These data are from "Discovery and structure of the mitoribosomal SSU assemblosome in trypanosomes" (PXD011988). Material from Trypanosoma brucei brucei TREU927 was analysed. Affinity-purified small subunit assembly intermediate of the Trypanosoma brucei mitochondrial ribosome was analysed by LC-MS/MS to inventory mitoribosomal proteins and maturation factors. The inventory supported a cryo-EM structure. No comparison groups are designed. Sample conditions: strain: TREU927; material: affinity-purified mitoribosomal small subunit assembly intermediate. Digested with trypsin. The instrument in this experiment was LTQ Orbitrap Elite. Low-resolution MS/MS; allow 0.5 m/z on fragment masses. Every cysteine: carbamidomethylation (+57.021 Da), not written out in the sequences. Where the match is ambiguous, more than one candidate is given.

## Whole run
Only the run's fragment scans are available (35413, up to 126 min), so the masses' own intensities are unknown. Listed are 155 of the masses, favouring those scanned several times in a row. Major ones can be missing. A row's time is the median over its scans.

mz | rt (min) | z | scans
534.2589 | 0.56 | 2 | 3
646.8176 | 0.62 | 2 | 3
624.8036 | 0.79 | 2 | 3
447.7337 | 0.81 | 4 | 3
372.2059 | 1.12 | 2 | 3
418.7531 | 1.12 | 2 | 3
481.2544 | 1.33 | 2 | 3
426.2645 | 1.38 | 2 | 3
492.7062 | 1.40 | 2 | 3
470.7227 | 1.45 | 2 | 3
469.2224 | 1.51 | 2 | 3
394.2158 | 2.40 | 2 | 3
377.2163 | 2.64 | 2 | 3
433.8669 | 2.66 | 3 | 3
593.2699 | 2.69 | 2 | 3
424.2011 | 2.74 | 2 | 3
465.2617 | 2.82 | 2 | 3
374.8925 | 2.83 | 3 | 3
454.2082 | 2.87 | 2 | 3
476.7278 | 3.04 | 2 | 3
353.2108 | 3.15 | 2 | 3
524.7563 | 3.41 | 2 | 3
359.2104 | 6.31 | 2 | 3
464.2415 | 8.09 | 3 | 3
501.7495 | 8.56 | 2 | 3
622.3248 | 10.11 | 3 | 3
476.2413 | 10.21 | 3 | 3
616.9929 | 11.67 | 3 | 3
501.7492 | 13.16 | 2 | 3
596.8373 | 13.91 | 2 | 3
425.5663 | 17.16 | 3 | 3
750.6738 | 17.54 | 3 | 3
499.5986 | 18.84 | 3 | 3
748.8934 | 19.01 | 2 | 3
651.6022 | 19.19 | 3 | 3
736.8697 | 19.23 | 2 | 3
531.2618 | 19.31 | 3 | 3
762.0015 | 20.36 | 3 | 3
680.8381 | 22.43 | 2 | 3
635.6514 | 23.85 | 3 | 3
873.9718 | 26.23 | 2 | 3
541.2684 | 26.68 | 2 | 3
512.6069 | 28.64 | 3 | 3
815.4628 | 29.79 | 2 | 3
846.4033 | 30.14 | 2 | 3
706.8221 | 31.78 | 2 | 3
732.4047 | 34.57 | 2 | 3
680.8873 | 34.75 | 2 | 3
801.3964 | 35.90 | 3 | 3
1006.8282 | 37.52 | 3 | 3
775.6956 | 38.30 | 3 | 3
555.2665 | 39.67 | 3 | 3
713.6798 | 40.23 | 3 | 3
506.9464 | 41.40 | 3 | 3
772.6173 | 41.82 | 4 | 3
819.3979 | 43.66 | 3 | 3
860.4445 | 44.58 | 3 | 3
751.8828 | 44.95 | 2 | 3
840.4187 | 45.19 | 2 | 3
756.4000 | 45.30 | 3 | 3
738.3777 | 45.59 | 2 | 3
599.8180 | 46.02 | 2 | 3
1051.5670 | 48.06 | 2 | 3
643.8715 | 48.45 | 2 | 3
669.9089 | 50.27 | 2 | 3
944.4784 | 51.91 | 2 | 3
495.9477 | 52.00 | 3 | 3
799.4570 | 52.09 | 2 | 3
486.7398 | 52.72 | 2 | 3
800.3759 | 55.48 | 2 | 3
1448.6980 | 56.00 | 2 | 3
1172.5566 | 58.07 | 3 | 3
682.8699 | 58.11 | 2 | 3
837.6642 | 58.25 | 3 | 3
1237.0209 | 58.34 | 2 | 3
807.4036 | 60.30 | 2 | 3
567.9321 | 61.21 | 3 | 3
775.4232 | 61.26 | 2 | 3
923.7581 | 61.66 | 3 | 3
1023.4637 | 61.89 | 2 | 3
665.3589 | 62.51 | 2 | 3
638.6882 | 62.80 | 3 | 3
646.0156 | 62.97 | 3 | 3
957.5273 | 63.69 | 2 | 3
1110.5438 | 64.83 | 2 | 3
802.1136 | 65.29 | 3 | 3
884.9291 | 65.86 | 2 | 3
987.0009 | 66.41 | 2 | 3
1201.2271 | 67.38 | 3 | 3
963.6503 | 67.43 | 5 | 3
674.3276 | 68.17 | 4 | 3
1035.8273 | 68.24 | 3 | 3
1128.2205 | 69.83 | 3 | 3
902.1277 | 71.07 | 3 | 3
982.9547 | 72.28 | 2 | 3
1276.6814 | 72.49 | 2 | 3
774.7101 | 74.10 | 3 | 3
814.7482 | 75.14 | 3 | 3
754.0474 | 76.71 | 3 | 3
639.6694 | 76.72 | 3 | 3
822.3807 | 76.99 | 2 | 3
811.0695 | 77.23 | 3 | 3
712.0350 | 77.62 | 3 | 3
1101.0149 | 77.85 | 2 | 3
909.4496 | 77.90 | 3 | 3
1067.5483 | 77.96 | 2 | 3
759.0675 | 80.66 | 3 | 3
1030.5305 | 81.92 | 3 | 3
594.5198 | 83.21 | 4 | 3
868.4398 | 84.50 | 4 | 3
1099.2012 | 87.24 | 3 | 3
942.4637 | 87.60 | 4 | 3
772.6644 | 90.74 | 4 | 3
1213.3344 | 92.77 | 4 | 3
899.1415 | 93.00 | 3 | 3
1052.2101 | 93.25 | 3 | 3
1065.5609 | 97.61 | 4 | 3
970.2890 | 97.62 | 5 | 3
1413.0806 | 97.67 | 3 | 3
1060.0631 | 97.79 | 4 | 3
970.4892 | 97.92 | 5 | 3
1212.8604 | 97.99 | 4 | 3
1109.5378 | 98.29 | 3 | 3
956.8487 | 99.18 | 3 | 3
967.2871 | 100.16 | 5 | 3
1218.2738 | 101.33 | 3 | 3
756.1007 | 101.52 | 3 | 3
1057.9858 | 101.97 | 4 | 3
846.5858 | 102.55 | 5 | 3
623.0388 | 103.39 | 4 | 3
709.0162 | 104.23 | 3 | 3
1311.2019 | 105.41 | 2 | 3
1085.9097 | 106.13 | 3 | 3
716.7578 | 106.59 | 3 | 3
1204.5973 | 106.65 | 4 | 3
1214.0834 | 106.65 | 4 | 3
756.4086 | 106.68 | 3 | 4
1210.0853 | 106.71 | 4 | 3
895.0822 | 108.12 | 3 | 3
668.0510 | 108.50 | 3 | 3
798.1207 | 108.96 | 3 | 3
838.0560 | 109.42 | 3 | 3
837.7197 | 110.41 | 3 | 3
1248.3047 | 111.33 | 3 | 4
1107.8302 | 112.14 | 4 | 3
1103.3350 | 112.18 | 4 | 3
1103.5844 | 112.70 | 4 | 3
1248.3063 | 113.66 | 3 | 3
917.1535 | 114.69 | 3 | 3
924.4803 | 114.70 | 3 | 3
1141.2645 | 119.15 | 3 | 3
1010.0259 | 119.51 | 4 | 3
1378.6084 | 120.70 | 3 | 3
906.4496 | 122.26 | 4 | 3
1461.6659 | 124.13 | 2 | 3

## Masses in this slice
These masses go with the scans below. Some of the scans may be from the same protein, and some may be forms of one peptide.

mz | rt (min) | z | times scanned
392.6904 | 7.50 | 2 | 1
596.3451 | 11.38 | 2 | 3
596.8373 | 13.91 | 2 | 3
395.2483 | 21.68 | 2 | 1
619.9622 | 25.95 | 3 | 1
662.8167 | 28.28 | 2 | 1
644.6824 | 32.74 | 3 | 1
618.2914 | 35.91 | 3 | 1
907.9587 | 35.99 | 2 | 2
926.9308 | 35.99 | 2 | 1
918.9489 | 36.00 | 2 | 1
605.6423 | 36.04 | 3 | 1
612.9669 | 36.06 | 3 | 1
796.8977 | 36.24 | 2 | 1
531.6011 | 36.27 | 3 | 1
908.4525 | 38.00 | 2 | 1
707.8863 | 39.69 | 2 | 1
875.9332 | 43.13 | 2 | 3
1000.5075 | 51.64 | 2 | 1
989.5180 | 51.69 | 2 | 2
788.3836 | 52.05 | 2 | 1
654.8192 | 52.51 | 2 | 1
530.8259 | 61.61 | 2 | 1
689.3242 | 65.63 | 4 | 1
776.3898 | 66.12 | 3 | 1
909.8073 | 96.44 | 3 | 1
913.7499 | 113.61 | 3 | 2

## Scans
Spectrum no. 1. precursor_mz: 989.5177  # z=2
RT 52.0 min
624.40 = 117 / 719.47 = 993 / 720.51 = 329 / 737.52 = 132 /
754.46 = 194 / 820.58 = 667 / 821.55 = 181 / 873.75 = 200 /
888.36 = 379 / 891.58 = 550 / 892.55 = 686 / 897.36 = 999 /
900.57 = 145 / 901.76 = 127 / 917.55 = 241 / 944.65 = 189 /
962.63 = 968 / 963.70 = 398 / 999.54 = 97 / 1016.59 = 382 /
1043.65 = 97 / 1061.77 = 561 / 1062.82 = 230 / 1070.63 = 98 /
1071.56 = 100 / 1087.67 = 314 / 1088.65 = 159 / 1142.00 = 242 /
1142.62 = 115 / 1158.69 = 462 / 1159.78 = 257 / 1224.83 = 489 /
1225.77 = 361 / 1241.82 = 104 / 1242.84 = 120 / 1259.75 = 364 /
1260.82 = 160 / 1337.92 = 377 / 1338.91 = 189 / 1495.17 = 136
Annotated peaks:
- y(6), 719.47
- y(7) +T, 820.58
- y(8) +A, 891.58
- y(9) +A, 962.63
- y(10) +V, 1061.77
- y(11) +Y, 1224.83
- y(12) +L, 1337.92
- y(17)^2, 897.36
- b(8), 754.46
- b(9) +Y, 917.55
- b(10) +V, 1016.59
- b(11) +A, 1087.67
- b(12) +A, 1158.69
- b(13) +T, 1259.75
- y(9)-H2O, 944.65
- y(10)-H2O, 1043.65
- b(7)-NH3, 624.40
- b(8)-NH3, 737.52
- b(9)-NH3, 900.57
- b(10)-NH3, 999.54
- b(11)-NH3, 1070.63
- b(13)-H2O, 1241.82
- y(6) iso1, 720.51
- y(7) iso1, 821.55
- y(9) iso1, 963.70
- y(10) iso1, 1062.82
- b(11) iso1, 1088.65
- b(12) iso1, 1159.78
- y(11) iso1, 1225.77
- b(13) iso1, 1260.82
- y(12) iso1, 1338.91
Likeliest peptide: ANPSDGVLYVAATPLAYQK (fairly confident, 90%)
Protein: Mitochondrial RNA binding complex 1 subunit (Tb03.30P12.500, Q57ZC9)

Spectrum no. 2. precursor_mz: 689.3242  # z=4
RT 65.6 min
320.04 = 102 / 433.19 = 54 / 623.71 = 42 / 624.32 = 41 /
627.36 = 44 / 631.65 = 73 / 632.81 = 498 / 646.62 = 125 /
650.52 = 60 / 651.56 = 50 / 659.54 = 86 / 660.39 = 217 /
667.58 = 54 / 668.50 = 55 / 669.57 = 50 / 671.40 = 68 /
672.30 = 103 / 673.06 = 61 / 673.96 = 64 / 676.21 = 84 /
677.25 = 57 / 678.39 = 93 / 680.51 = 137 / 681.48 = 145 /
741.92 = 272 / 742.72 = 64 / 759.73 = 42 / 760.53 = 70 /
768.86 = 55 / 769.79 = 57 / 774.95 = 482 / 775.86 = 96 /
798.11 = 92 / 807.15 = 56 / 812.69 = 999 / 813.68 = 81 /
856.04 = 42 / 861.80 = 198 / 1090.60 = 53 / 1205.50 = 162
Annotated peaks: no ion series assigned
Likeliest peptide: no peptide assigned

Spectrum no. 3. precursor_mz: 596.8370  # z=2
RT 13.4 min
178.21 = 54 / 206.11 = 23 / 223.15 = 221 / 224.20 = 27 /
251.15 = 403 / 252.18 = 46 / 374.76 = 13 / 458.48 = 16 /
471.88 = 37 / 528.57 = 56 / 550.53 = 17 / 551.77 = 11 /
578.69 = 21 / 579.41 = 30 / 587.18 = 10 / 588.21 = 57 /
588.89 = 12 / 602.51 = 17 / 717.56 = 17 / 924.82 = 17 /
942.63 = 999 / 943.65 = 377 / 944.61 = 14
Annotated peaks:
- y(9), 942.63
- y(9)^2, 471.88
- b(2) +HI, 251.15
- a(2), 223.15
- precursor-H2O^2, 588.21
- y(9) iso1, 943.65
Likeliest peptide: HIPQN(deam)GAITIK (leaning, 65%)
Protein: Mitochondrial RNA binding complex 1 subunit (Tb03.30P12.500, Q57ZC9), if the peptide is right

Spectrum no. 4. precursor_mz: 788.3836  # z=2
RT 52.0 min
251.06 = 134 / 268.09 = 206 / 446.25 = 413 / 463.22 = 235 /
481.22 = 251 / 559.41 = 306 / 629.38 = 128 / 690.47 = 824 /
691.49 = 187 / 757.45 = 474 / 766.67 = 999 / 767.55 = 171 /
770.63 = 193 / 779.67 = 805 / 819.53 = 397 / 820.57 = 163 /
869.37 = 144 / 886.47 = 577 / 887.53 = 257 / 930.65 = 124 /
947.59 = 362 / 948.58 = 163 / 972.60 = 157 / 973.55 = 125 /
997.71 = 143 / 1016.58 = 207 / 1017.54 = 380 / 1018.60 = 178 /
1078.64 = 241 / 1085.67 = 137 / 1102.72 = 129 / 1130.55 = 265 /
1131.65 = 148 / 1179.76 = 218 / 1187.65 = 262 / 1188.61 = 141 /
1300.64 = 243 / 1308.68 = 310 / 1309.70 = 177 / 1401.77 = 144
Annotated peaks:
- y(4), 446.25
- y(5) +L, 559.41
- y(6) +M, 690.47
- y(7) +E, 819.53
- y(8) +Q, 947.59
- y(9) +M, 1078.64
- y(10) +T, 1179.76
- y(11) +E, 1308.68
- b(2) +(pyro)-QR, 268.09
- b(5) +ETM, 629.38
- b(6) +Q, 757.45
- b(7) +E, 886.47
- b(8) +M, 1017.54
- b(9) +L, 1130.55
- b(10) +G, 1187.65
- b(11) +L, 1300.64
- b(12) +T, 1401.77
- y(8)-NH3, 930.65
- b(2)-NH3, 251.06
- b(4)-NH3, 481.22
- b(7)-NH3, 869.37
- precursor-H2O^2, 779.67
- y(6) iso1, 691.49
- y(7) iso1, 820.57
- b(7) iso1, 887.53
- y(8) iso1, 948.58
- b(8) iso1, 1018.60
- b(9) iso1, 1131.65
- b(10) iso1, 1188.61
- y(11) iso1, 1309.70
Likeliest peptide: (pyro)-QRETMQEMLGLTR (confident, 99%)
Protein: Mitochondrial RNA binding complex 1 subunit (Tb03.30P12.500, Q57ZC9)

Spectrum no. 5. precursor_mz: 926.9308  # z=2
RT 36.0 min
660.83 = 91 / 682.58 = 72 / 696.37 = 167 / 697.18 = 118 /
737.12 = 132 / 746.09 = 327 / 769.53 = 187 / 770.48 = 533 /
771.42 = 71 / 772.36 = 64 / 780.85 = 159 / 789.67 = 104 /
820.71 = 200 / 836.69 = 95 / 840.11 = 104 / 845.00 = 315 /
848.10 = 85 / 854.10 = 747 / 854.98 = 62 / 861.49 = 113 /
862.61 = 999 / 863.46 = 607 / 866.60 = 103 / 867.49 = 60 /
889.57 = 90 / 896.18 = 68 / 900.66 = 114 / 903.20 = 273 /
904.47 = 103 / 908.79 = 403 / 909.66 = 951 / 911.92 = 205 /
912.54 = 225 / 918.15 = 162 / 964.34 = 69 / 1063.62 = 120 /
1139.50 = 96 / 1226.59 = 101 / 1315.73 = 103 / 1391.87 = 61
Annotated peaks:
- y(8), 889.57
- y(10) +PD(ca), 1139.50
- y(11) +S, 1226.59
- b(9), 964.34
- b(10) +V, 1063.62
- b(13) +QEA, 1391.87
- b(7)-H2O, 696.37
- precursor-H2O^2, 918.15
Likeliest peptide: SLNAQLSPDVQEAVSEK + a calcium ion in place of two protons (+37.947 Da) (site open) (tentative, 40%)
Protein: Mitochondrial RNA binding complex 1 subunit (Tb03.30P12.500, Q57ZC9), if the peptide is right

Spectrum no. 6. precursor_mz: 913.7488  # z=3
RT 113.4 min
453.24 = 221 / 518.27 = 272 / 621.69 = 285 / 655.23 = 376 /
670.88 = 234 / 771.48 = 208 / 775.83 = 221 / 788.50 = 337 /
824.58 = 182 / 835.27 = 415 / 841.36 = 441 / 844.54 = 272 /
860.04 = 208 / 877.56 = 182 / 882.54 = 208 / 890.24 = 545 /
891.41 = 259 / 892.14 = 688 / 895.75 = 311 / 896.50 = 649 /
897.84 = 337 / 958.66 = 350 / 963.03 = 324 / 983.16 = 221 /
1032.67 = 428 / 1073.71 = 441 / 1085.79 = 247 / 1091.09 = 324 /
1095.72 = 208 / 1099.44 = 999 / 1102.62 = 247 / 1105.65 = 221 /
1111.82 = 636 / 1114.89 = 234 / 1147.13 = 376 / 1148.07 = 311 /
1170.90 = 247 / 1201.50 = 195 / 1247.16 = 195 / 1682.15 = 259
Annotated peaks: no ion series assigned
Likeliest peptide: none found

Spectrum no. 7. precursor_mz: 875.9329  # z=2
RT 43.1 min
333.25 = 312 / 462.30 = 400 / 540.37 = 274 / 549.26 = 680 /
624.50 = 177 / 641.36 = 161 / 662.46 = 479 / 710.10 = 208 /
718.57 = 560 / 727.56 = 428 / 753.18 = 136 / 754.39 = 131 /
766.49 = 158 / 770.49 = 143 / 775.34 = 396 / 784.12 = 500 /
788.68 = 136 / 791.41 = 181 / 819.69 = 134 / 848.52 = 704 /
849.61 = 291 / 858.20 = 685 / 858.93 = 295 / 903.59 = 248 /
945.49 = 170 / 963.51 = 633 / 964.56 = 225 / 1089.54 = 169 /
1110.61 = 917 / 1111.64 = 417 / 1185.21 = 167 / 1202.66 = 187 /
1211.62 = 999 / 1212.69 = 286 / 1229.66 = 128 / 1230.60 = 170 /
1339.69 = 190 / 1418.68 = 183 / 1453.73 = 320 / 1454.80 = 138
Annotated peaks:
- y(3) +GTR, 333.25
- y(4) +E, 462.30
- y(5) +S, 549.26
- y(6) +L, 662.46
- y(7) +E, 791.41
- y(8) +G, 848.52
- y(9) +D, 963.51
- y(10) +F, 1110.61
- y(11) +T, 1211.62
- y(12) +Q, 1339.69
- y(13) +N, 1453.73
- y(13)^2, 727.56
- y(14)^2 +I, 784.12
- b(5), 540.37
- b(6) +T, 641.36
- b(7) +F, 788.68
- b(8) +D, 903.59
- b(10) +GE, 1089.54
- b(11) +L, 1202.66
- b(13) +SE, 1418.68
- y(9)-H2O, 945.49
- y(13)-H2O^2, 718.57
- b(6)-NH3, 624.50
- b(7)-H2O, 770.49
- y(8) iso1, 849.61
- y(9) iso1, 964.56
- y(10) iso1, 1111.64
- y(11) iso1, 1212.69
- y(13) iso1, 1454.80
Likeliest peptide: ALINQTFDGELSEGTR (confident, 99%)
Protein: Mitochondrial RNA binding complex 1 subunit (Tb03.30P12.500, Q57ZC9)

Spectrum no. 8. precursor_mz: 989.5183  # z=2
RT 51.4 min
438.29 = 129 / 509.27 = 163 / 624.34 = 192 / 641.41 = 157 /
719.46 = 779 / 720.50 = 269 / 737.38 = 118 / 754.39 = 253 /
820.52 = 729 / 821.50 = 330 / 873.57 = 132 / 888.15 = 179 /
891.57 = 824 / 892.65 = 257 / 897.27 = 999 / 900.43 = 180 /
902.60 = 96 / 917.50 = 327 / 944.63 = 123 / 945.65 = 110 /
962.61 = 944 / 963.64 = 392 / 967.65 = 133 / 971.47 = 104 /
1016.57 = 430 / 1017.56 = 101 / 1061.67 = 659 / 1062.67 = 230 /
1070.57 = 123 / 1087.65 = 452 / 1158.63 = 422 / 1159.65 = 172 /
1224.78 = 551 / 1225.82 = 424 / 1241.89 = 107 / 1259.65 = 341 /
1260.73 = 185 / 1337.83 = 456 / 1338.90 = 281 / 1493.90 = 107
The same precursor as scan 1. The peaks in common include that scan's y(6), y(7), y(8), y(9), y(10), y(11), y(12) and y(17)^2.
Annotated peaks:
- y(3) +YQK, 438.29
- y(4) +A, 509.27
- y(6) +PL, 719.46
- y(7) +T, 820.52
- y(8) +A, 891.57
- y(9) +A, 962.61
- y(10) +V, 1061.67
- y(11) +Y, 1224.78
- y(12) +L, 1337.83
- y(14) +GV, 1493.90
- y(17)^2 +PSD, 897.27
- b(7), 641.41
- b(8) +L, 754.39
- b(9) +Y, 917.50
- b(10) +V, 1016.57
- b(11) +A, 1087.65
- b(12) +A, 1158.63
- b(13) +T, 1259.65
- y(8)-H2O, 873.57
- y(9)-H2O, 944.63
- y(17)-H2O^2, 888.15
- b(7)-NH3, 624.34
- b(8)-NH3, 737.38
- b(9)-NH3, 900.43
- b(11)-NH3, 1070.57
- y(6) iso1, 720.50
- y(7) iso1, 821.50
- y(8) iso1, 892.65
- y(9) iso1, 963.64
- b(10) iso1, 1017.56
- y(10) iso1, 1062.67
- b(12) iso1, 1159.65
- y(11) iso1, 1225.82
- b(13) iso1, 1260.73
- y(12) iso1, 1338.90
Likeliest peptide: ANPSDGVLYVAATPLAYQK (confident, 99%)
Protein: Mitochondrial RNA binding complex 1 subunit (Tb03.30P12.500, Q57ZC9)

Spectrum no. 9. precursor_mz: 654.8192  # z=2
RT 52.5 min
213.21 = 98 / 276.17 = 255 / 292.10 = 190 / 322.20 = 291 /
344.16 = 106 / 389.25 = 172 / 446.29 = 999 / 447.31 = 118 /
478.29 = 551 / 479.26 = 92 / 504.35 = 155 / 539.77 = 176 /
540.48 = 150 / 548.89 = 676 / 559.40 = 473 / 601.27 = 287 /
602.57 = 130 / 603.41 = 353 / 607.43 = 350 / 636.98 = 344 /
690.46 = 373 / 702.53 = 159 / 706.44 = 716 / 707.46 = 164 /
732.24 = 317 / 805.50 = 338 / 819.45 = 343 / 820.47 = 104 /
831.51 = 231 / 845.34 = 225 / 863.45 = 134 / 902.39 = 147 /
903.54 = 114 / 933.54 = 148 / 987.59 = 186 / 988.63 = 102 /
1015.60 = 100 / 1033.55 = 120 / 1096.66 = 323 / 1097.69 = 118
Relative to scan 4, the neutral mass is about 267.13 Da lighter. Shared peaks include that scan's y(4), y(5), y(6) and y(7). Shifted by that mass: scan 4's b(9) to 863.45 (b(7) here), b(11) to 1033.55 (b(9) here).
Annotated peaks:
- y(2) +TR, 276.17
- y(3) +L, 389.25
- y(4) +G, 446.29
- y(5) +L, 559.40
- y(6) +M, 690.46
- y(7) +E, 819.45
- y(9)^2 +MQ, 539.77
- b(7), 863.45
- b(9) +GL, 1033.55
- b(2)-H2O, 213.21
- b(3)-H2O, 344.16
- b(5)-H2O, 601.27
- b(6)-H2O, 732.24
- b(7)-H2O, 845.34
- b(8)-H2O, 902.39
- y(4) iso1, 447.31
- y(7) iso1, 820.47
Likeliest peptide: ETMQEMLGLTR (confident, 99%)
Protein: Mitochondrial RNA binding complex 1 subunit (Tb03.30P12.500, Q57ZC9)

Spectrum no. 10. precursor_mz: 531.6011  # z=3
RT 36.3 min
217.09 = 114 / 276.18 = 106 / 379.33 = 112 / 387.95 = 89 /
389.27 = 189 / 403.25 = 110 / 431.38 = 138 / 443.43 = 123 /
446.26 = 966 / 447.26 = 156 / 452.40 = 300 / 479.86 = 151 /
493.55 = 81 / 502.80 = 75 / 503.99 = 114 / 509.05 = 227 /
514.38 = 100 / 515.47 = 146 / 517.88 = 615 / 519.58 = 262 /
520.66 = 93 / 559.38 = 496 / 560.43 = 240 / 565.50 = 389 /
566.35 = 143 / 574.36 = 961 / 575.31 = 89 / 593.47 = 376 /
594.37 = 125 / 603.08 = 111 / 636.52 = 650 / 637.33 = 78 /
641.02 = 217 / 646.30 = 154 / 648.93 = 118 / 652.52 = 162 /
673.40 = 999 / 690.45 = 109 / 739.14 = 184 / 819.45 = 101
Relative to scan 4, this peptide measures about 17.03 Da heavier. The peaks in common include that scan's y(4), y(5), y(6) and y(7). Moved by the same mass: that scan's b(5) to 646.30.
Annotated peaks:
- y(2) +TR, 276.18
- y(3) +L, 389.27
- y(4) +G, 446.26
- y(5) +L, 559.38
- y(6) +M, 690.45
- y(7) +E, 819.45
- b(5), 646.30
- b(6)^2 +Q, 387.95
- b(7)^2 +E, 452.40
- b(8)^2 +M, 517.88
- b(9)^2 +L, 574.36
- b(10)^2 +G, 603.08
- b(7)-H2O^2, 443.43
- b(9)-H2O^2, 565.50
- y(4) iso1, 447.26
- y(5) iso1, 560.43
Likeliest peptide: QRETMQEMLGLTR (confident, 99%)
Protein: Mitochondrial RNA binding complex 1 subunit (Tb03.30P12.500, Q57ZC9)

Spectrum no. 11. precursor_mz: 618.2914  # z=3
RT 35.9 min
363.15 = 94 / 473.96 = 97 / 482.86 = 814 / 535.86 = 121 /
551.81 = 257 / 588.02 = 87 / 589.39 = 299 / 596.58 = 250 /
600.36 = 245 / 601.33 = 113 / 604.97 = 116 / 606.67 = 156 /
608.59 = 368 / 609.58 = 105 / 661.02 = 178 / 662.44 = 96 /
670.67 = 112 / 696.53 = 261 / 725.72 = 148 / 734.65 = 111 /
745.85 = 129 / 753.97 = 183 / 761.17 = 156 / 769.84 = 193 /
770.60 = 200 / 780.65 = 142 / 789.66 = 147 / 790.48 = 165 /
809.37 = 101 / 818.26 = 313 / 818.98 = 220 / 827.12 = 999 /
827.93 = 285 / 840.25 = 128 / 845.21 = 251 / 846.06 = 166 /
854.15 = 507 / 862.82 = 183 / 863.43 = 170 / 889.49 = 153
Annotated peaks:
- y(3) +SEK, 363.15
- y(6) +EAV, 662.44
- y(7) +Q, 790.48
- y(8) +V, 889.49
- y(12)^2, 670.67
- y(13)^2 +Q, 734.65
- y(14)^2 +A, 769.84
- y(15)^2 +N, 827.12
- b(9)^2, 482.86
- b(11)^2 +VQ, 596.58
- b(12)^2 +E, 661.02
- b(13)^2 +A, 696.53
- b(14)^2 +V, 745.85
- b(15)^2 +S, 789.66
- b(16)^2 +E, 854.15
Likeliest peptide: SLNAQLSPDVQEAVSEK, carrying a calcium ion in place of two protons (+37.947 Da) at an undetermined site (fairly confident, 90%)
Protein: Mitochondrial RNA binding complex 1 subunit (Tb03.30P12.500, Q57ZC9)

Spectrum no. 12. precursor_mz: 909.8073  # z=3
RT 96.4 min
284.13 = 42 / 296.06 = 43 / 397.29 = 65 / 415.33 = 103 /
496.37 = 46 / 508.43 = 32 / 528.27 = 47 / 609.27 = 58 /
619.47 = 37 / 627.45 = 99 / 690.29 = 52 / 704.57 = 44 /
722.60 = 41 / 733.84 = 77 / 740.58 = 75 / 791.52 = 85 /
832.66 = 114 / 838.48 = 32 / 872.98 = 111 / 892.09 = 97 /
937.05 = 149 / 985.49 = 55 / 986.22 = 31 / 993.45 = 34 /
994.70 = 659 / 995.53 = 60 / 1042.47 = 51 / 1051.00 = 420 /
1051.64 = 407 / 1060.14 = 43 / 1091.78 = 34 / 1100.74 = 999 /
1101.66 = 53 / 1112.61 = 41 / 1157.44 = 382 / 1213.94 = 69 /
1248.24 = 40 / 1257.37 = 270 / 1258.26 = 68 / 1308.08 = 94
Annotated peaks:
- y(5), 619.47
- y(15)^2, 937.05
- y(16)^2 +D, 994.70
- y(17)^2 +L, 1051.00
- y(18)^2 +V, 1100.74
- y(19)^2 +L, 1157.44
- y(21)^2 +SL, 1257.37
- y(22)^2 +T, 1308.08
- b(4), 415.33
- b(5) +L, 528.27
- b(6) +V, 627.45
- b(7) +L, 740.58
- y(16)-H2O^2, 985.49
- y(18)-H2O^2, 1091.78
- y(21)-H2O^2, 1248.24
- y(21)-H2O^3, 832.66
- b(3)-H2O, 284.13
- b(4)-H2O, 397.29
- b(7)-H2O, 722.60
Likeliest peptide: ITSLLVLDEYDSFVQHFTSPFLR (confident, 99%)
Protein: Uncharacterized protein (Tb08.28A12.210, Q57WL1)

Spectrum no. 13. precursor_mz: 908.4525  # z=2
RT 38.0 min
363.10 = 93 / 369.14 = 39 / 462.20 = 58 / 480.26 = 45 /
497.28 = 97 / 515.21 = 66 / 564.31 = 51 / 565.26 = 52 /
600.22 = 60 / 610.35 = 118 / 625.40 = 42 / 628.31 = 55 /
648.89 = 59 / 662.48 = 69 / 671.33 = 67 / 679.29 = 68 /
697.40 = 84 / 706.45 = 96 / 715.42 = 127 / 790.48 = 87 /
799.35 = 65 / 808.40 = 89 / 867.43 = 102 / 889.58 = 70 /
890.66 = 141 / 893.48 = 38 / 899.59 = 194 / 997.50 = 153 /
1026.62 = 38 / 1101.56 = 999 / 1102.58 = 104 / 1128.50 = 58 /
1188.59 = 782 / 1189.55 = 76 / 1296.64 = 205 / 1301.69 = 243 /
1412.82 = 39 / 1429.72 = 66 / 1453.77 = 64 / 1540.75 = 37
Relative to scan 11, the neutral mass is about 36.96 Da lighter. Shared peaks include that scan's y(3), y(6), y(7) and y(8). Moved by the same mass, divided by the ion's charge: scan 11's y(15)^2 to 808.40.
Annotated peaks:
- y(3) +SEK, 363.10
- y(4) +V, 462.20
- y(6) +EA, 662.48
- y(7) +Q, 790.48
- y(8) +V, 889.58
- y(10) +PD, 1101.56
- y(11) +S, 1188.59
- y(12) +L, 1301.69
- y(13) +Q, 1429.72
- y(15)^2 +N(deam)A, 808.40
- b(6), 628.31
- b(7) +S, 715.42
- b(10) +PDV, 1026.62
- b(14), 1453.77
- b(15) +S, 1540.75
- y(13)-NH3, 1412.82
- y(13)-H2O^2, 706.45
- b(4)-H2O, 369.14
- b(5)-H2O, 497.28
- b(6)-H2O, 610.35
- b(7)-H2O, 697.40
- a(6), 600.22
- precursor-H2O^2, 899.59
- y(10) iso1, 1102.58
- y(11) iso1, 1189.55
Likeliest peptide: SLN(deam)AQLSPDVQEAVSEK (fairly confident, 85%) / SLNAQ(deam)LSPDVQEAVSEK (doubtful, 10%)
These differ only in where the modification sits.
Protein: Mitochondrial RNA binding complex 1 subunit (Tb03.30P12.500, Q57ZC9)

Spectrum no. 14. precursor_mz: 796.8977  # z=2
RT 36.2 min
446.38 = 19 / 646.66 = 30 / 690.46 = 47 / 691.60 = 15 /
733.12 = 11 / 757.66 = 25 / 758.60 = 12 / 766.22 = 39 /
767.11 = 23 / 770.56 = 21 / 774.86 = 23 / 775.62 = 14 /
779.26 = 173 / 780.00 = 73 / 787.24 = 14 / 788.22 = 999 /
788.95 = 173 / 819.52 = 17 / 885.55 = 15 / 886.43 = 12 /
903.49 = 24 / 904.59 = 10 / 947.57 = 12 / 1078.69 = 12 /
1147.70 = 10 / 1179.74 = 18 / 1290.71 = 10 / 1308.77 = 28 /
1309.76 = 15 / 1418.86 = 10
Compared with scan 4, the neutral mass is about 17.03 Da heavier. Shared peaks include scan 4's y(4), y(6) and y(11). Moved by the same mass: scan 4's b(7) to 903.49.
Annotated peaks:
- y(4), 446.38
- y(6) +ML, 690.46
- y(11), 1308.77
- b(7), 903.49
- y(11)-H2O, 1290.71
- precursor-H2O^2, 788.22
- y(6) iso1, 691.60
- b(7) iso1, 904.59
- y(11) iso1, 1309.76
Likeliest peptide: QRETMQEMLGLTR (confident, 99%)
Protein: Mitochondrial RNA binding complex 1 subunit (Tb03.30P12.500, Q57ZC9)

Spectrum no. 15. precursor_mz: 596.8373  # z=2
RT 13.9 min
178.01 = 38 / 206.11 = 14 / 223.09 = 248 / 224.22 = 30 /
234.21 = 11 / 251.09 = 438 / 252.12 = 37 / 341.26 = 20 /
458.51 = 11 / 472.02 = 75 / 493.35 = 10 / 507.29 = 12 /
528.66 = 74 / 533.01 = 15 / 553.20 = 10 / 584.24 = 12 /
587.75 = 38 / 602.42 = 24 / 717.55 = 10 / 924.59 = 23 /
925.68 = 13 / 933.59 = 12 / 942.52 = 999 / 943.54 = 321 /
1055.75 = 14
Annotated peaks:
- y(6), 602.42
- y(9) +PQN(deam), 942.52
- y(9)^2, 472.02
- y(10)^2 +I, 528.66
- b(2) +HI, 251.09
- b(9), 933.59
- y(9)-H2O, 924.59
- a(2), 223.09
- precursor-H2O^2, 587.75
- y(9) iso1, 943.54
Likeliest peptide: HIPQN(deam)GAITIK (confident, 98%)
Protein: Mitochondrial RNA binding complex 1 subunit (Tb03.30P12.500, Q57ZC9)

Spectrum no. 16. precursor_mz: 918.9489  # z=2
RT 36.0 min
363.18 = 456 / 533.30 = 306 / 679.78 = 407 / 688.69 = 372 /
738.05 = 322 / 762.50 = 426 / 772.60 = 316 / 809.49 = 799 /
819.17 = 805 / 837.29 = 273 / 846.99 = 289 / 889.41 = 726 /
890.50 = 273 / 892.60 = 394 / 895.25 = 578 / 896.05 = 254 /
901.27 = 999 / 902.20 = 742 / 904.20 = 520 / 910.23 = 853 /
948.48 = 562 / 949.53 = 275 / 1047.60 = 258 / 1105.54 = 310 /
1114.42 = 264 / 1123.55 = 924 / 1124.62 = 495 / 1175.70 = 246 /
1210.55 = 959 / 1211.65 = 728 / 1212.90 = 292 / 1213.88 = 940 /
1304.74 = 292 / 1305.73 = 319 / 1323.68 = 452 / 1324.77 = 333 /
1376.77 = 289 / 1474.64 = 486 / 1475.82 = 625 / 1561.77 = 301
Compared with scan 11, the neutral mass is about 15.97 Da lighter. Recurring here: that scan's y(3) and y(8). Shifted by that mass, divided by the ion's charge: that scan's y(15)^2 to 819.17.
Annotated peaks:
- y(3) +SEK, 363.18
- y(5) +AV, 533.30
- y(8) +VQE, 889.41
- y(10) +PD(na), 1123.55
- y(11) +S, 1210.55
- y(12) +L, 1323.68
- y(15)^2 +NAQ, 819.17
- b(9), 948.48
- b(10) +V, 1047.60
- b(11) +Q, 1175.70
- b(12) +E, 1304.74
- b(14) +AV, 1474.64
- b(15) +S, 1561.77
- precursor-H2O^2, 910.23
- y(8) iso1, 890.50
- b(9) iso1, 949.53
- y(10) iso1, 1124.62
- y(11) iso1, 1211.65
- y(12) iso1, 1324.77
Likeliest peptide: SLNAQLSPDVQEAVSEK plus a sodium ion in place of a proton (+21.982 Da), site not determined (fairly confident, 90%)
Protein: Mitochondrial RNA binding complex 1 subunit (Tb03.30P12.500, Q57ZC9)

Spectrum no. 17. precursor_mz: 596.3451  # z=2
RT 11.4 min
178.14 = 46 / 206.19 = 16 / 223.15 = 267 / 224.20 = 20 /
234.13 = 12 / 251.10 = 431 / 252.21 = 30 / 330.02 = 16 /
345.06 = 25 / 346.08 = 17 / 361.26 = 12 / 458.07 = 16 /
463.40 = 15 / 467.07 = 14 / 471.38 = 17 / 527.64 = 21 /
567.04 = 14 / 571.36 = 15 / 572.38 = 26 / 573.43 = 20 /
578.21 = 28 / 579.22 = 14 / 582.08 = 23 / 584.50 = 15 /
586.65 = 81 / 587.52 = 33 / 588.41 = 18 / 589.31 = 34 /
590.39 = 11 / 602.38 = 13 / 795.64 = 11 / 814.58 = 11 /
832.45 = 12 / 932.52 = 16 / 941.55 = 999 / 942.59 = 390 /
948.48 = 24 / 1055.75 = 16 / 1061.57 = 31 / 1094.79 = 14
Annotated peaks:
- y(9), 941.55
- b(2) +HI, 251.10
- b(5)-H2O, 572.38
- a(2), 223.15
- y(9) iso1, 942.59
Likeliest peptide: HIPQNGAITIK (confident, 99%)
Protein: Mitochondrial RNA binding complex 1 subunit (Tb03.30P12.500, Q57ZC9)

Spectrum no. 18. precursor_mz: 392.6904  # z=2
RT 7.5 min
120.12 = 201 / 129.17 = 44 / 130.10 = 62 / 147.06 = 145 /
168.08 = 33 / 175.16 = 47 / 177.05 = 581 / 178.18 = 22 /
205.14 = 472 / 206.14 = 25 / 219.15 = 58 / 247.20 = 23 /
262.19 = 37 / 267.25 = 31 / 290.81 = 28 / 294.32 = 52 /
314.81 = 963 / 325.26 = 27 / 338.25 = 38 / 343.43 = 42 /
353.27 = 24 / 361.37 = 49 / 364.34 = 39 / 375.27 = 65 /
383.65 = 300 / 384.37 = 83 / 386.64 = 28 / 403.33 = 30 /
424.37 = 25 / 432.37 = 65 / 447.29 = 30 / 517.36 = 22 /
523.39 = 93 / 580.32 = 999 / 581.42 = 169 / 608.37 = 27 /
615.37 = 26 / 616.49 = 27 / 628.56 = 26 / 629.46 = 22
Annotated peaks:
- y(1) +R, 175.16
- y(2) +Y, 338.25
- y(4) +GQ, 523.39
- y(5) +G, 580.32
- b(2) +GF, 205.14
- b(3) +G, 262.19
- b(5) +GQ, 447.29
- a(2), 177.05
- precursor-H2O^2, 383.65
- immonium F, 120.12
- y(5) iso1, 581.42
Likeliest peptide: GFGGQYR (confident, 99%)
Protein: Mitochondrial RNA binding complex 1 subunit (Tb03.30P12.500, Q57ZC9)

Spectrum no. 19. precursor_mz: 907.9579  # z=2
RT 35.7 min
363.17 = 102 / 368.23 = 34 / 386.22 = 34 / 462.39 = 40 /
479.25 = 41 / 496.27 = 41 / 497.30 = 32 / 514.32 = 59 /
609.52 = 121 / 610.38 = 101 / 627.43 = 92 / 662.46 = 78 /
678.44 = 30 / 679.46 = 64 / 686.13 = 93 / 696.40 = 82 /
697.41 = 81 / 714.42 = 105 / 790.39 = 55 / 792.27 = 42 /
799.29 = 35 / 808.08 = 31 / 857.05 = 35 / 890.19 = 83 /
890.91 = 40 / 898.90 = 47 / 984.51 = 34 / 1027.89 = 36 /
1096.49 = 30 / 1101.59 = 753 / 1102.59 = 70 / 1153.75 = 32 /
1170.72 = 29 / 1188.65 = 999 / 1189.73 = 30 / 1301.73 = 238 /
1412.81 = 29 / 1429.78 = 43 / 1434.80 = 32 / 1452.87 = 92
Compared with scan 13, the neutral mass is about 0.99 Da lighter. The peaks in common include scan 13's y(4), y(6), y(7), y(10), y(11), y(12), y(13) and y(15)^2.
Annotated peaks:
- y(3) +SEK, 363.17
- y(4) +V, 462.39
- y(6) +EA, 662.46
- y(7) +Q, 790.39
- y(10) +PDV, 1101.59
- y(11) +S, 1188.65
- y(12) +L, 1301.73
- y(13) +Q, 1429.78
- y(15)^2 +NA, 808.08
- b(4), 386.22
- b(5) +Q, 514.32
- b(6) +L, 627.43
- b(7) +S, 714.42
- b(11), 1153.75
- b(14) +EAV, 1452.87
- y(11)-H2O, 1170.72
- y(13)-NH3, 1412.81
- b(4)-H2O, 368.23
- b(5)-H2O, 496.27
- b(6)-H2O, 609.52
- b(7)-H2O, 696.40
- b(14)-H2O, 1434.80
- y(10) iso1, 1102.59
- y(11) iso1, 1189.73
Likeliest peptide: SLNAQLSPDVQEAVSEK (confident, 99%)
Protein: Mitochondrial RNA binding complex 1 subunit (Tb03.30P12.500, Q57ZC9)

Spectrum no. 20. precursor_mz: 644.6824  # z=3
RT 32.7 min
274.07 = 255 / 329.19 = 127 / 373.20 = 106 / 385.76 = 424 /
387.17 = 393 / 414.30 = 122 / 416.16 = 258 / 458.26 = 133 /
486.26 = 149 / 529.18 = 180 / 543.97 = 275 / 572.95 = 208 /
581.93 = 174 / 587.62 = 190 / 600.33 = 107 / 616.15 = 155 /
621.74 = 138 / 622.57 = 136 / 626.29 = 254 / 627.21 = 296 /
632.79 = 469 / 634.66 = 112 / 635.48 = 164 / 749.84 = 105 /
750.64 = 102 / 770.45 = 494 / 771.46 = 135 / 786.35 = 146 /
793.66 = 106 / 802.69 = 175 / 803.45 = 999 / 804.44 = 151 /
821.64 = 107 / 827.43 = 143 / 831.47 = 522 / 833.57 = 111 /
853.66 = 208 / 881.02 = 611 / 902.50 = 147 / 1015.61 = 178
Annotated peaks:
- y(3) +GPR, 329.19
- y(4) +S, 416.16
- y(5) +L, 529.18
- y(6) +S, 616.15
- y(8) +PG, 770.45
- y(8)^2, 385.76
- y(9) +G, 827.43
- y(9)^2, 414.30
- y(14)^2, 635.48
- y(18)^2, 853.66
- b(8), 833.57
- b(12)^2, 581.93
- b(17)^2, 802.69
- b(12)-H2O^2, 572.95
- b(16)-H2O^2, 749.84
- y(8) iso1, 771.46
Likeliest peptide: LLLEHGLGANSGPGSLSGPR (fairly confident, 90%)
Protein: Ras-related protein rab-5 (Tb10.389.0550, Q388V0)

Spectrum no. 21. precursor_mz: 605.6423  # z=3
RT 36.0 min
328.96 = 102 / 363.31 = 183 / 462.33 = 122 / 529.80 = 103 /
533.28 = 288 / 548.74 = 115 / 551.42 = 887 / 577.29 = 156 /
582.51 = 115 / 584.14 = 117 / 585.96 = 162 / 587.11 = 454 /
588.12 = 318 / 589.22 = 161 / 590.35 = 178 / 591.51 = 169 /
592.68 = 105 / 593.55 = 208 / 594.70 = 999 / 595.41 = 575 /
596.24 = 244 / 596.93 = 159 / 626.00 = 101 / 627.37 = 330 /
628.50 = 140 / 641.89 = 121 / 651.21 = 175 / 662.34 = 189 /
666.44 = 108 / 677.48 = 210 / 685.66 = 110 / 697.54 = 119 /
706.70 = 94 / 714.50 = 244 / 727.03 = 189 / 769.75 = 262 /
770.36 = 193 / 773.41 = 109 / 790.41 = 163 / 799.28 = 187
The same neutral mass as scan 19, at another charge and at about the same time. Shared peaks include that scan's b(6), y(3), y(4), y(6) and y(7).
Annotated peaks:
- y(3) +SEK, 363.31
- y(4) +V, 462.33
- y(5) +A, 533.28
- y(6) +E, 662.34
- y(7) +Q, 790.41
- y(10)^2 +PDV, 551.42
- y(11)^2 +S, 594.70
- b(6), 627.37
- b(11)^2, 577.29
- b(12)^2 +E, 641.89
- b(13)^2 +A, 677.48
- b(14)^2 +V, 727.03
- b(15)^2 +S, 770.36
- y(7)-NH3, 773.41
- b(6) iso1, 628.50
Likeliest peptide: SLNAQLSPDVQEAVSEK (confident, 99%)
Protein: Mitochondrial RNA binding complex 1 subunit (Tb03.30P12.500, Q57ZC9)

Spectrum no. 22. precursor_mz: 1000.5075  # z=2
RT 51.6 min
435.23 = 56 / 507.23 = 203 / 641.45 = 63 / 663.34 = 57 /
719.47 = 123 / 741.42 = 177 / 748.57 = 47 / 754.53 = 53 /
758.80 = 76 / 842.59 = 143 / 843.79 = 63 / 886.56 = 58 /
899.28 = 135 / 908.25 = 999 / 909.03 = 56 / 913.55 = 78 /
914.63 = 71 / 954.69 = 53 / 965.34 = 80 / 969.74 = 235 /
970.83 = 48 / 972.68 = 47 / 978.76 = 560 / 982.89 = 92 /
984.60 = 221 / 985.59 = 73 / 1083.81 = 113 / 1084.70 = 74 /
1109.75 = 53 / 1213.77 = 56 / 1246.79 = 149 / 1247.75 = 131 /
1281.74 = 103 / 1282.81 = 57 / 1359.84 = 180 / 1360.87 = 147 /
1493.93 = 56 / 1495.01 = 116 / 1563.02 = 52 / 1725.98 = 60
Annotated peaks: no ion series assigned
Likeliest peptide: none found

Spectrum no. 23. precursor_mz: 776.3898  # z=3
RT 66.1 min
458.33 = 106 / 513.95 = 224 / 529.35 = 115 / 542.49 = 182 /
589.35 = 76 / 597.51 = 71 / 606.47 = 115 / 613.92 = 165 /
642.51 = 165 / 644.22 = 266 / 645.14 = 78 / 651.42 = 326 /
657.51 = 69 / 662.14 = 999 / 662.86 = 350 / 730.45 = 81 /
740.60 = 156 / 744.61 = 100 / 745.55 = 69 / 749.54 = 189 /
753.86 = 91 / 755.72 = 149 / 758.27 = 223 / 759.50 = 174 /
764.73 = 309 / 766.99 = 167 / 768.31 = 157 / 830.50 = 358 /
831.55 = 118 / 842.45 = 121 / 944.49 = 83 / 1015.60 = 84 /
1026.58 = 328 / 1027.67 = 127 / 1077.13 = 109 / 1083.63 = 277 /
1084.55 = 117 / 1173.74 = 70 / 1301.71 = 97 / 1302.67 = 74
Annotated peaks:
- y(4), 458.33
- y(5) +A, 529.35
- y(7) +WD, 830.50
- y(9) +PV, 1026.58
- y(9)^2, 513.95
- y(10) +G, 1083.63
- y(10)^2, 542.49
- y(11)^2 +Q, 606.47
- b(7), 758.27
- b(8) +W, 944.49
- b(9) +A, 1015.60
- b(12) +TQG, 1301.71
- b(12)^2, 651.42
- b(14)^2 +PV, 749.54
- b(15)^2 +W, 842.45
- b(20)^2, 1077.13
- y(11)-H2O^2, 597.51
- b(11)-H2O^2, 613.92
- b(12)-H2O^2, 642.51
- b(14)-H2O^2, 740.60
- y(7) iso1, 831.55
- y(10) iso1, 1084.55
- b(12) iso1, 1302.67
Likeliest peptide: SGEHSLFWATQGPVWDAGLIR (confident, 99%)
Protein: Uncharacterized protein (Tb08.28A12.210, Q57WL1)

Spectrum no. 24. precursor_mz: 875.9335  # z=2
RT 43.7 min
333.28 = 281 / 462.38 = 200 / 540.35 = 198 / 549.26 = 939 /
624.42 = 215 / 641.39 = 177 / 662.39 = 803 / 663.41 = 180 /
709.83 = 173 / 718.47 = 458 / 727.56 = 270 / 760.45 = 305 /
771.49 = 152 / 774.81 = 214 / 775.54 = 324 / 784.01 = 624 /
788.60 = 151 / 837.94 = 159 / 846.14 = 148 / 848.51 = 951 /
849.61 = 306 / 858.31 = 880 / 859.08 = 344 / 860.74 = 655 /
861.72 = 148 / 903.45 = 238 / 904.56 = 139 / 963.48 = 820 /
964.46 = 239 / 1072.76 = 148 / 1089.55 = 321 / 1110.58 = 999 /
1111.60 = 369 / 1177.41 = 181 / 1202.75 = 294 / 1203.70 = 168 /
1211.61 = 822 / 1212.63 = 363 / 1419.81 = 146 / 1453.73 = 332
The same precursor as scan 7. Shared peaks include that scan's y(6), y(8), y(9), y(10), y(11), y(13), y(13)^2 and y(14)^2.
Annotated peaks:
- y(3) +GTR, 333.28
- y(4) +E, 462.38
- y(5) +S, 549.26
- y(6) +L, 662.39
- y(8) +GE, 848.51
- y(9) +D, 963.48
- y(10) +F, 1110.58
- y(11) +T, 1211.61
- y(13) +NQ, 1453.73
- y(13)^2, 727.56
- y(14)^2 +I, 784.01
- b(5), 540.35
- b(6) +T, 641.39
- b(7) +F, 788.60
- b(8) +D, 903.45
- b(10) +GE, 1089.55
- b(11) +L, 1202.75
- b(6)-NH3, 624.42
- b(7)-NH3, 771.49
- a(7), 760.45
- y(6) iso1, 663.41
- y(8) iso1, 849.61
- b(8) iso1, 904.56
- y(9) iso1, 964.46
- y(10) iso1, 1111.60
- b(11) iso1, 1203.70
- y(11) iso1, 1212.63
Likeliest peptide: ALINQTFDGELSEGTR (confident, 99%)
Protein: Mitochondrial RNA binding complex 1 subunit (Tb03.30P12.500, Q57ZC9)

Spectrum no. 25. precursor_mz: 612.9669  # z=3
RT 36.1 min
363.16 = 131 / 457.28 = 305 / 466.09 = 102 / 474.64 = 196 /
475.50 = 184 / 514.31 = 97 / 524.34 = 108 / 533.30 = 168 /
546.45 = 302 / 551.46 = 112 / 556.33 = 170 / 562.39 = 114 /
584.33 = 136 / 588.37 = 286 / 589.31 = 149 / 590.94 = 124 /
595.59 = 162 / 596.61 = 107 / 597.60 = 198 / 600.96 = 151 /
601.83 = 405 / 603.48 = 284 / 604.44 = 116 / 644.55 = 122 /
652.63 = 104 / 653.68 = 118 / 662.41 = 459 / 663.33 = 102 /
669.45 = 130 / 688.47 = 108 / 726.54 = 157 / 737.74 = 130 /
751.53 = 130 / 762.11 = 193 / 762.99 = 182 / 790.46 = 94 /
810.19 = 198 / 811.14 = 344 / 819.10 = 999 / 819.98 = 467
The same neutral mass as scan 16, at another charge and at about the same time. Recurring here: that scan's y(3), y(5) and y(15)^2.
Annotated peaks:
- y(3) +SEK, 363.16
- y(5) +AV, 533.30
- y(7) +QE, 790.46
- y(10)^2 +PD(na)V, 562.39
- y(13)^2 +QLS, 726.54
- y(14)^2 +A, 762.11
- y(15)^2 +N, 819.10
- b(5), 514.31
- b(9)^2, 474.64
- b(10)^2 +V, 524.34
- b(11)^2 +Q, 588.37
- b(13)^2 +EA, 688.47
- y(6) or y(12)^2, 662.41
Likeliest peptide: SLNAQLSPDVQEAVSEK and a sodium ion in place of a proton (+21.982 Da), position not fixed by the fragments (fairly confident, 90%)
Protein: Mitochondrial RNA binding complex 1 subunit (Tb03.30P12.500, Q57ZC9)

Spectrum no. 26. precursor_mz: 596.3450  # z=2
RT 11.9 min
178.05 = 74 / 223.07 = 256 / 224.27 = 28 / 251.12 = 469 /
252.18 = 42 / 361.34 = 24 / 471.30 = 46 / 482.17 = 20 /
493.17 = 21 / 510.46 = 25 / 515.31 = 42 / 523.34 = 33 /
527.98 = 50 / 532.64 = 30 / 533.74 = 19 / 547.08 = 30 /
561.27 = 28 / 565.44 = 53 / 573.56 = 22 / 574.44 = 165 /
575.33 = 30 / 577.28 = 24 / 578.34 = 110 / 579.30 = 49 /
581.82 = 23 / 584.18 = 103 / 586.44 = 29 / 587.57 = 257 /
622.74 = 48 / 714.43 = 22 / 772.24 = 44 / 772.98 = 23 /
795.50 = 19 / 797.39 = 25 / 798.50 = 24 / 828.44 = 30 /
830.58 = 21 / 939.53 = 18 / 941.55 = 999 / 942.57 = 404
Annotated peaks:
- y(3) +TIK, 361.34
- y(9), 941.55
- y(9)^2, 471.30
- y(10)^2 +I, 527.98
- b(2) +HI, 251.12
- y(6)-H2O, 584.18
- a(2), 223.07
- precursor-H2O^2, 587.57
- y(9) iso1, 942.57
Likeliest peptide: HIPQNGAITIK (fairly confident, 85%)
Protein: Mitochondrial RNA binding complex 1 subunit (Tb03.30P12.500, Q57ZC9)

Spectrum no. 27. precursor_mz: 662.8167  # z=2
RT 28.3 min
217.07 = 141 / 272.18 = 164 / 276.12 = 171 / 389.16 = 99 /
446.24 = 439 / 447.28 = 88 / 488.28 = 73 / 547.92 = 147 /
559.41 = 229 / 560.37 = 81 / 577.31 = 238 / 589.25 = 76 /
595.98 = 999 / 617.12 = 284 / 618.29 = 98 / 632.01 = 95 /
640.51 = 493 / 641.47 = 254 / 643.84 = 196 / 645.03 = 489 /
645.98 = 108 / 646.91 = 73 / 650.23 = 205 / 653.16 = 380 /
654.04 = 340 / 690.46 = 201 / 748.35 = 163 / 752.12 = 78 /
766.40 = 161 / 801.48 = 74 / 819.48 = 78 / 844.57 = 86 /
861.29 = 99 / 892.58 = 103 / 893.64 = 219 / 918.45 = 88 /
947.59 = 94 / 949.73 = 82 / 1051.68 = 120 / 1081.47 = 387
Against scan 9, the neutral mass is about 15.99 Da heavier. Recurring here: that scan's y(2), y(3), y(4), y(5), y(6) and y(7). Moved by the same mass, divided by the ion's charge: that scan's y(9)^2 to 547.92.
Annotated peaks:
- y(2) +TR, 276.12
- y(3) +L, 389.16
- y(4) +G, 446.24
- y(5) +L, 559.41
- y(6) +M, 690.46
- y(7) +E, 819.48
- y(8) +Q, 947.59
- y(9)^2 +M(ox), 547.92
- b(6), 766.40
- y(7)-H2O, 801.48
- y(10)-H2O^2, 589.25
- b(4)-H2O, 488.28
- b(5)-H2O, 617.12
- b(6)-H2O, 748.35
- b(7)-H2O, 861.29
- b(8)-H2O, 918.45
- y(4) iso1, 447.28
- y(5) iso1, 560.37
Likeliest peptide: ETM(ox)QEMLGLTR (confident, 99%)
Protein: Mitochondrial RNA binding complex 1 subunit (Tb03.30P12.500, Q57ZC9)

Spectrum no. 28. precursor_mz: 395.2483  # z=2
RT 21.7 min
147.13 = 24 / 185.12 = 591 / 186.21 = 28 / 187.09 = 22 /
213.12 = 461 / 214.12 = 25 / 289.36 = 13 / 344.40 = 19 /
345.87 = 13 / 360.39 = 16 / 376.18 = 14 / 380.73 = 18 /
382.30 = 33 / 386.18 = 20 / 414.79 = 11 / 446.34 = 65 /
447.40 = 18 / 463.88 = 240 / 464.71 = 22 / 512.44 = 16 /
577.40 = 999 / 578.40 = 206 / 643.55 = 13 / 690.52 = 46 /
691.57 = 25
Annotated peaks:
- y(1) +K, 147.13
- y(4) +SVI, 446.34
- y(5) +M, 577.40
- y(6) +L, 690.52
- b(2) +VL, 213.12
- a(2), 185.12
- y(4) iso1, 447.40
- y(5) iso1, 578.40
- y(6) iso1, 691.57
Likeliest peptide: VLMSVIK (confident, 99%)
Protein: Mitochondrial RNA binding complex 1 subunit (Tb03.30P12.500, Q57ZC9)

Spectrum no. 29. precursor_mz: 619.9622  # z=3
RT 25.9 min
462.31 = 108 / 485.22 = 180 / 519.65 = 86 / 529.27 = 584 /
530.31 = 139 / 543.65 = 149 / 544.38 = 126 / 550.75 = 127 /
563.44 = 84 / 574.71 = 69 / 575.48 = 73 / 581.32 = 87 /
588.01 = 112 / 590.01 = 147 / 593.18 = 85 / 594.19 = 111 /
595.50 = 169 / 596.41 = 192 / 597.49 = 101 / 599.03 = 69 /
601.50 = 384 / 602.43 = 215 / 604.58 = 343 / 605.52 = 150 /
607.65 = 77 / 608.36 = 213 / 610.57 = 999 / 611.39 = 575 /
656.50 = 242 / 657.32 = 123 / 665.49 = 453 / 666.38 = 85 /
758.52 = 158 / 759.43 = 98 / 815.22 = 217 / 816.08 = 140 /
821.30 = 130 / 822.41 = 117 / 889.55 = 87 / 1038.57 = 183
Annotated peaks:
- y(4), 529.27
- y(6) +TQ, 758.52
- y(7) +M, 889.55
- y(9)^2 +LF, 575.48
- b(5), 581.32
- b(8)^2 +QLF, 485.22
- b(9)^2 +M, 550.75
- b(10)^2 +T, 601.50
- b(11)^2 +Q, 665.49
- b(11)-H2O^2, 656.50
- y(4) iso1, 530.31
- y(6) iso1, 759.43
Likeliest peptide: SPCHVQLFMTQPQER (confident, 99%)
Protein: 60S ribosomal protein L17, putative (Tb10.61.2090, Q385T6)

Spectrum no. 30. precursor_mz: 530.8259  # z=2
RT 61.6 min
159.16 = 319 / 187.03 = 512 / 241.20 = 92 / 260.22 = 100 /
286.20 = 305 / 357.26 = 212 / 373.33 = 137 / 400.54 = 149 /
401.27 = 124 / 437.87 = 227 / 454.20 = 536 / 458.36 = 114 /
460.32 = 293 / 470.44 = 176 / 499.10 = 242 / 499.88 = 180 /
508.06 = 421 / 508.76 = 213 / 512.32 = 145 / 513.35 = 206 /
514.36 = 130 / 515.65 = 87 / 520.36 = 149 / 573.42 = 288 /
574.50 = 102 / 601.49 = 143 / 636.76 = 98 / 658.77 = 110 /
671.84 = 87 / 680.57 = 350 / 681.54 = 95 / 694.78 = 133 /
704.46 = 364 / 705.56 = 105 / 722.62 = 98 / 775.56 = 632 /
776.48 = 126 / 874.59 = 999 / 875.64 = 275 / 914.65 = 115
Annotated peaks:
- y(2) +LK, 260.22
- y(3) +L, 373.33
- y(4) +S, 460.32
- y(5) +L, 573.42
- y(6) +M, 704.46
- y(7) +A, 775.56
- y(8) +V, 874.59
- y(8)^2, 437.87
- b(2) +SV, 187.03
- b(3) +V, 286.20
- b(4) +A, 357.26
- b(6) +ML, 601.49
- b(9) +SLL, 914.65
- a(2), 159.16
- y(5) iso1, 574.50
- y(6) iso1, 705.56
- y(7) iso1, 776.48
- y(8) iso1, 875.64
Likeliest peptide: SVVAMLSLLK (confident, 99%)
Protein: 60S ribosomal protein L17, putative (Tb10.61.2090, Q385T6)

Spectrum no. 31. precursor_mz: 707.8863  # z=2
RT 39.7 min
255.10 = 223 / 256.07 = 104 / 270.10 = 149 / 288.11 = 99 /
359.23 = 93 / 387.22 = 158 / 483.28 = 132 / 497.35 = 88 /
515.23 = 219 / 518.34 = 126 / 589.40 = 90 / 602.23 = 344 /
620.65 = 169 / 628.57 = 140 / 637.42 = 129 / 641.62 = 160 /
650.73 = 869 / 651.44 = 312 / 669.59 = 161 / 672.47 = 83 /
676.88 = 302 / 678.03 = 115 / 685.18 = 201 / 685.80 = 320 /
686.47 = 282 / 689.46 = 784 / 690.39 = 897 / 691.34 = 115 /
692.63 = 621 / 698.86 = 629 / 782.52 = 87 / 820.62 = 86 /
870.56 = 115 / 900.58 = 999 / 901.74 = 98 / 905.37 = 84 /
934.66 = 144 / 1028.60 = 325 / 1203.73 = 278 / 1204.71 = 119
Annotated peaks:
- y(4), 518.34
- y(5) +A, 589.40
- y(6) +T, 690.39
- y(8) +PL, 900.58
- y(9) +Q, 1028.60
- b(3) +SSL, 288.11
- b(4) +V, 387.22
- b(5) +Q, 515.23
- b(3)-H2O, 270.10
- b(5)-H2O, 497.35
- a(4), 359.23
- precursor-H2O^2, 698.86
- y(6) iso1, 691.34
- y(8) iso1, 901.74
Likeliest peptide: SSLVQPLTAGQWK (confident, 99%)
Protein: Uncharacterized protein (Tb08.28A12.210, Q57WL1)

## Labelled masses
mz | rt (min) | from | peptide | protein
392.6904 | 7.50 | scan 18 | GFGGQYR | Tb03.30P12.500
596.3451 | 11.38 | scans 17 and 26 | HIPQNGAITIK | Tb03.30P12.500
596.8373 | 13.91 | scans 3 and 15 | HIPQN(deam)GAITIK | Tb03.30P12.500
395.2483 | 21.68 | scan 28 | VLMSVIK | Tb03.30P12.500
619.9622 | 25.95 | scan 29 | SPCHVQLFMTQPQER | 60S ribosomal protein L17, putative (Q385T6)
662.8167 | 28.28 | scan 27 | ETM(ox)QEMLGLTR | Tb03.30P12.500
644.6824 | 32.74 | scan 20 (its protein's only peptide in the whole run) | LLLEHGLGANSGPGSLSGPR | Ras-related protein rab-5 (Q388V0) (rests on one peptide)
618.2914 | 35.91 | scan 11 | SLNAQLSPDVQEAVSEK plus a calcium ion in place of two protons (+37.947 Da), site not determined | Tb03.30P12.500
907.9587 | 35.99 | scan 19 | SLNAQLSPDVQEAVSEK | Tb03.30P12.500
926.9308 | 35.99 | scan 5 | SLNAQLSPDVQEAVSEK plus a calcium ion in place of two protons (+37.947 Da), site not determined (only a guess) | Tb03.30P12.500, if the peptide is right
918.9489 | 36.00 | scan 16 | SLNAQLSPDVQEAVSEK with a sodium ion in place of a proton (+21.982 Da); the site is not settled | Tb03.30P12.500
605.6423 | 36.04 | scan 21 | SLNAQLSPDVQEAVSEK | Tb03.30P12.500
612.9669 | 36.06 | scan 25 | SLNAQLSPDVQEAVSEK and a sodium ion in place of a proton (+21.982 Da), position not fixed by the fragments | Tb03.30P12.500
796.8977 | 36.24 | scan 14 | QRETMQEMLGLTR | Tb03.30P12.500
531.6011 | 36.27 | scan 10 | QRETMQEMLGLTR | Tb03.30P12.500
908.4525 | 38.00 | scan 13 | SLN(deam)AQLSPDVQEAVSEK (site uncertain) | Tb03.30P12.500
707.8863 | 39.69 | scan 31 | SSLVQPLTAGQWK | Tb08.28A12.210
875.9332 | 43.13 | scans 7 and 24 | ALINQTFDGELSEGTR | Tb03.30P12.500
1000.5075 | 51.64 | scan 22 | no label | -
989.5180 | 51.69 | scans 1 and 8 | ANPSDGVLYVAATPLAYQK | Tb03.30P12.500
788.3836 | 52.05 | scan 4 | (pyro)-QRETMQEMLGLTR | Tb03.30P12.500
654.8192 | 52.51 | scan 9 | ETMQEMLGLTR | Tb03.30P12.500
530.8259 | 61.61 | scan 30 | SVVAMLSLLK | 60S ribosomal protein L17, putative (Q385T6)
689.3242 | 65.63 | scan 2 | no label | -
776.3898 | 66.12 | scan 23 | SGEHSLFWATQGPVWDAGLIR | Tb08.28A12.210
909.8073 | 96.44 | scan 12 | ITSLLVLDEYDSFVQHFTSPFLR | Tb08.28A12.210
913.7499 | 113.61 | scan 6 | no label | -

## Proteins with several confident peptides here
- Scans 1, 4, 7, 8, 9, 10, 11, 13, 14, 15, 16, 17, 18, 19, 21, 24, 25, 26, 27 and 28: 8 peptides of Mitochondrial RNA binding complex 1 subunit (Tb03.30P12.500, Q57ZC9). These scans cover residues 46-61, 70-104, 123-141, 148-160 and 238-244 of its 245 residues. Scans 3 and 5 may belong here too.
- Scans 12, 23 and 31: 3 peptides of Uncharacterized protein (Tb08.28A12.210, Q57WL1). These scans cover residues 389-411, 467-479 and 498-518 of its 662 residues.
- Scans 29 and 30: 2 peptides of 60S ribosomal protein L17, putative (Tb10.61.2090, Q385T6). These scans cover residues 87-96 and 142-156 of its 166 residues.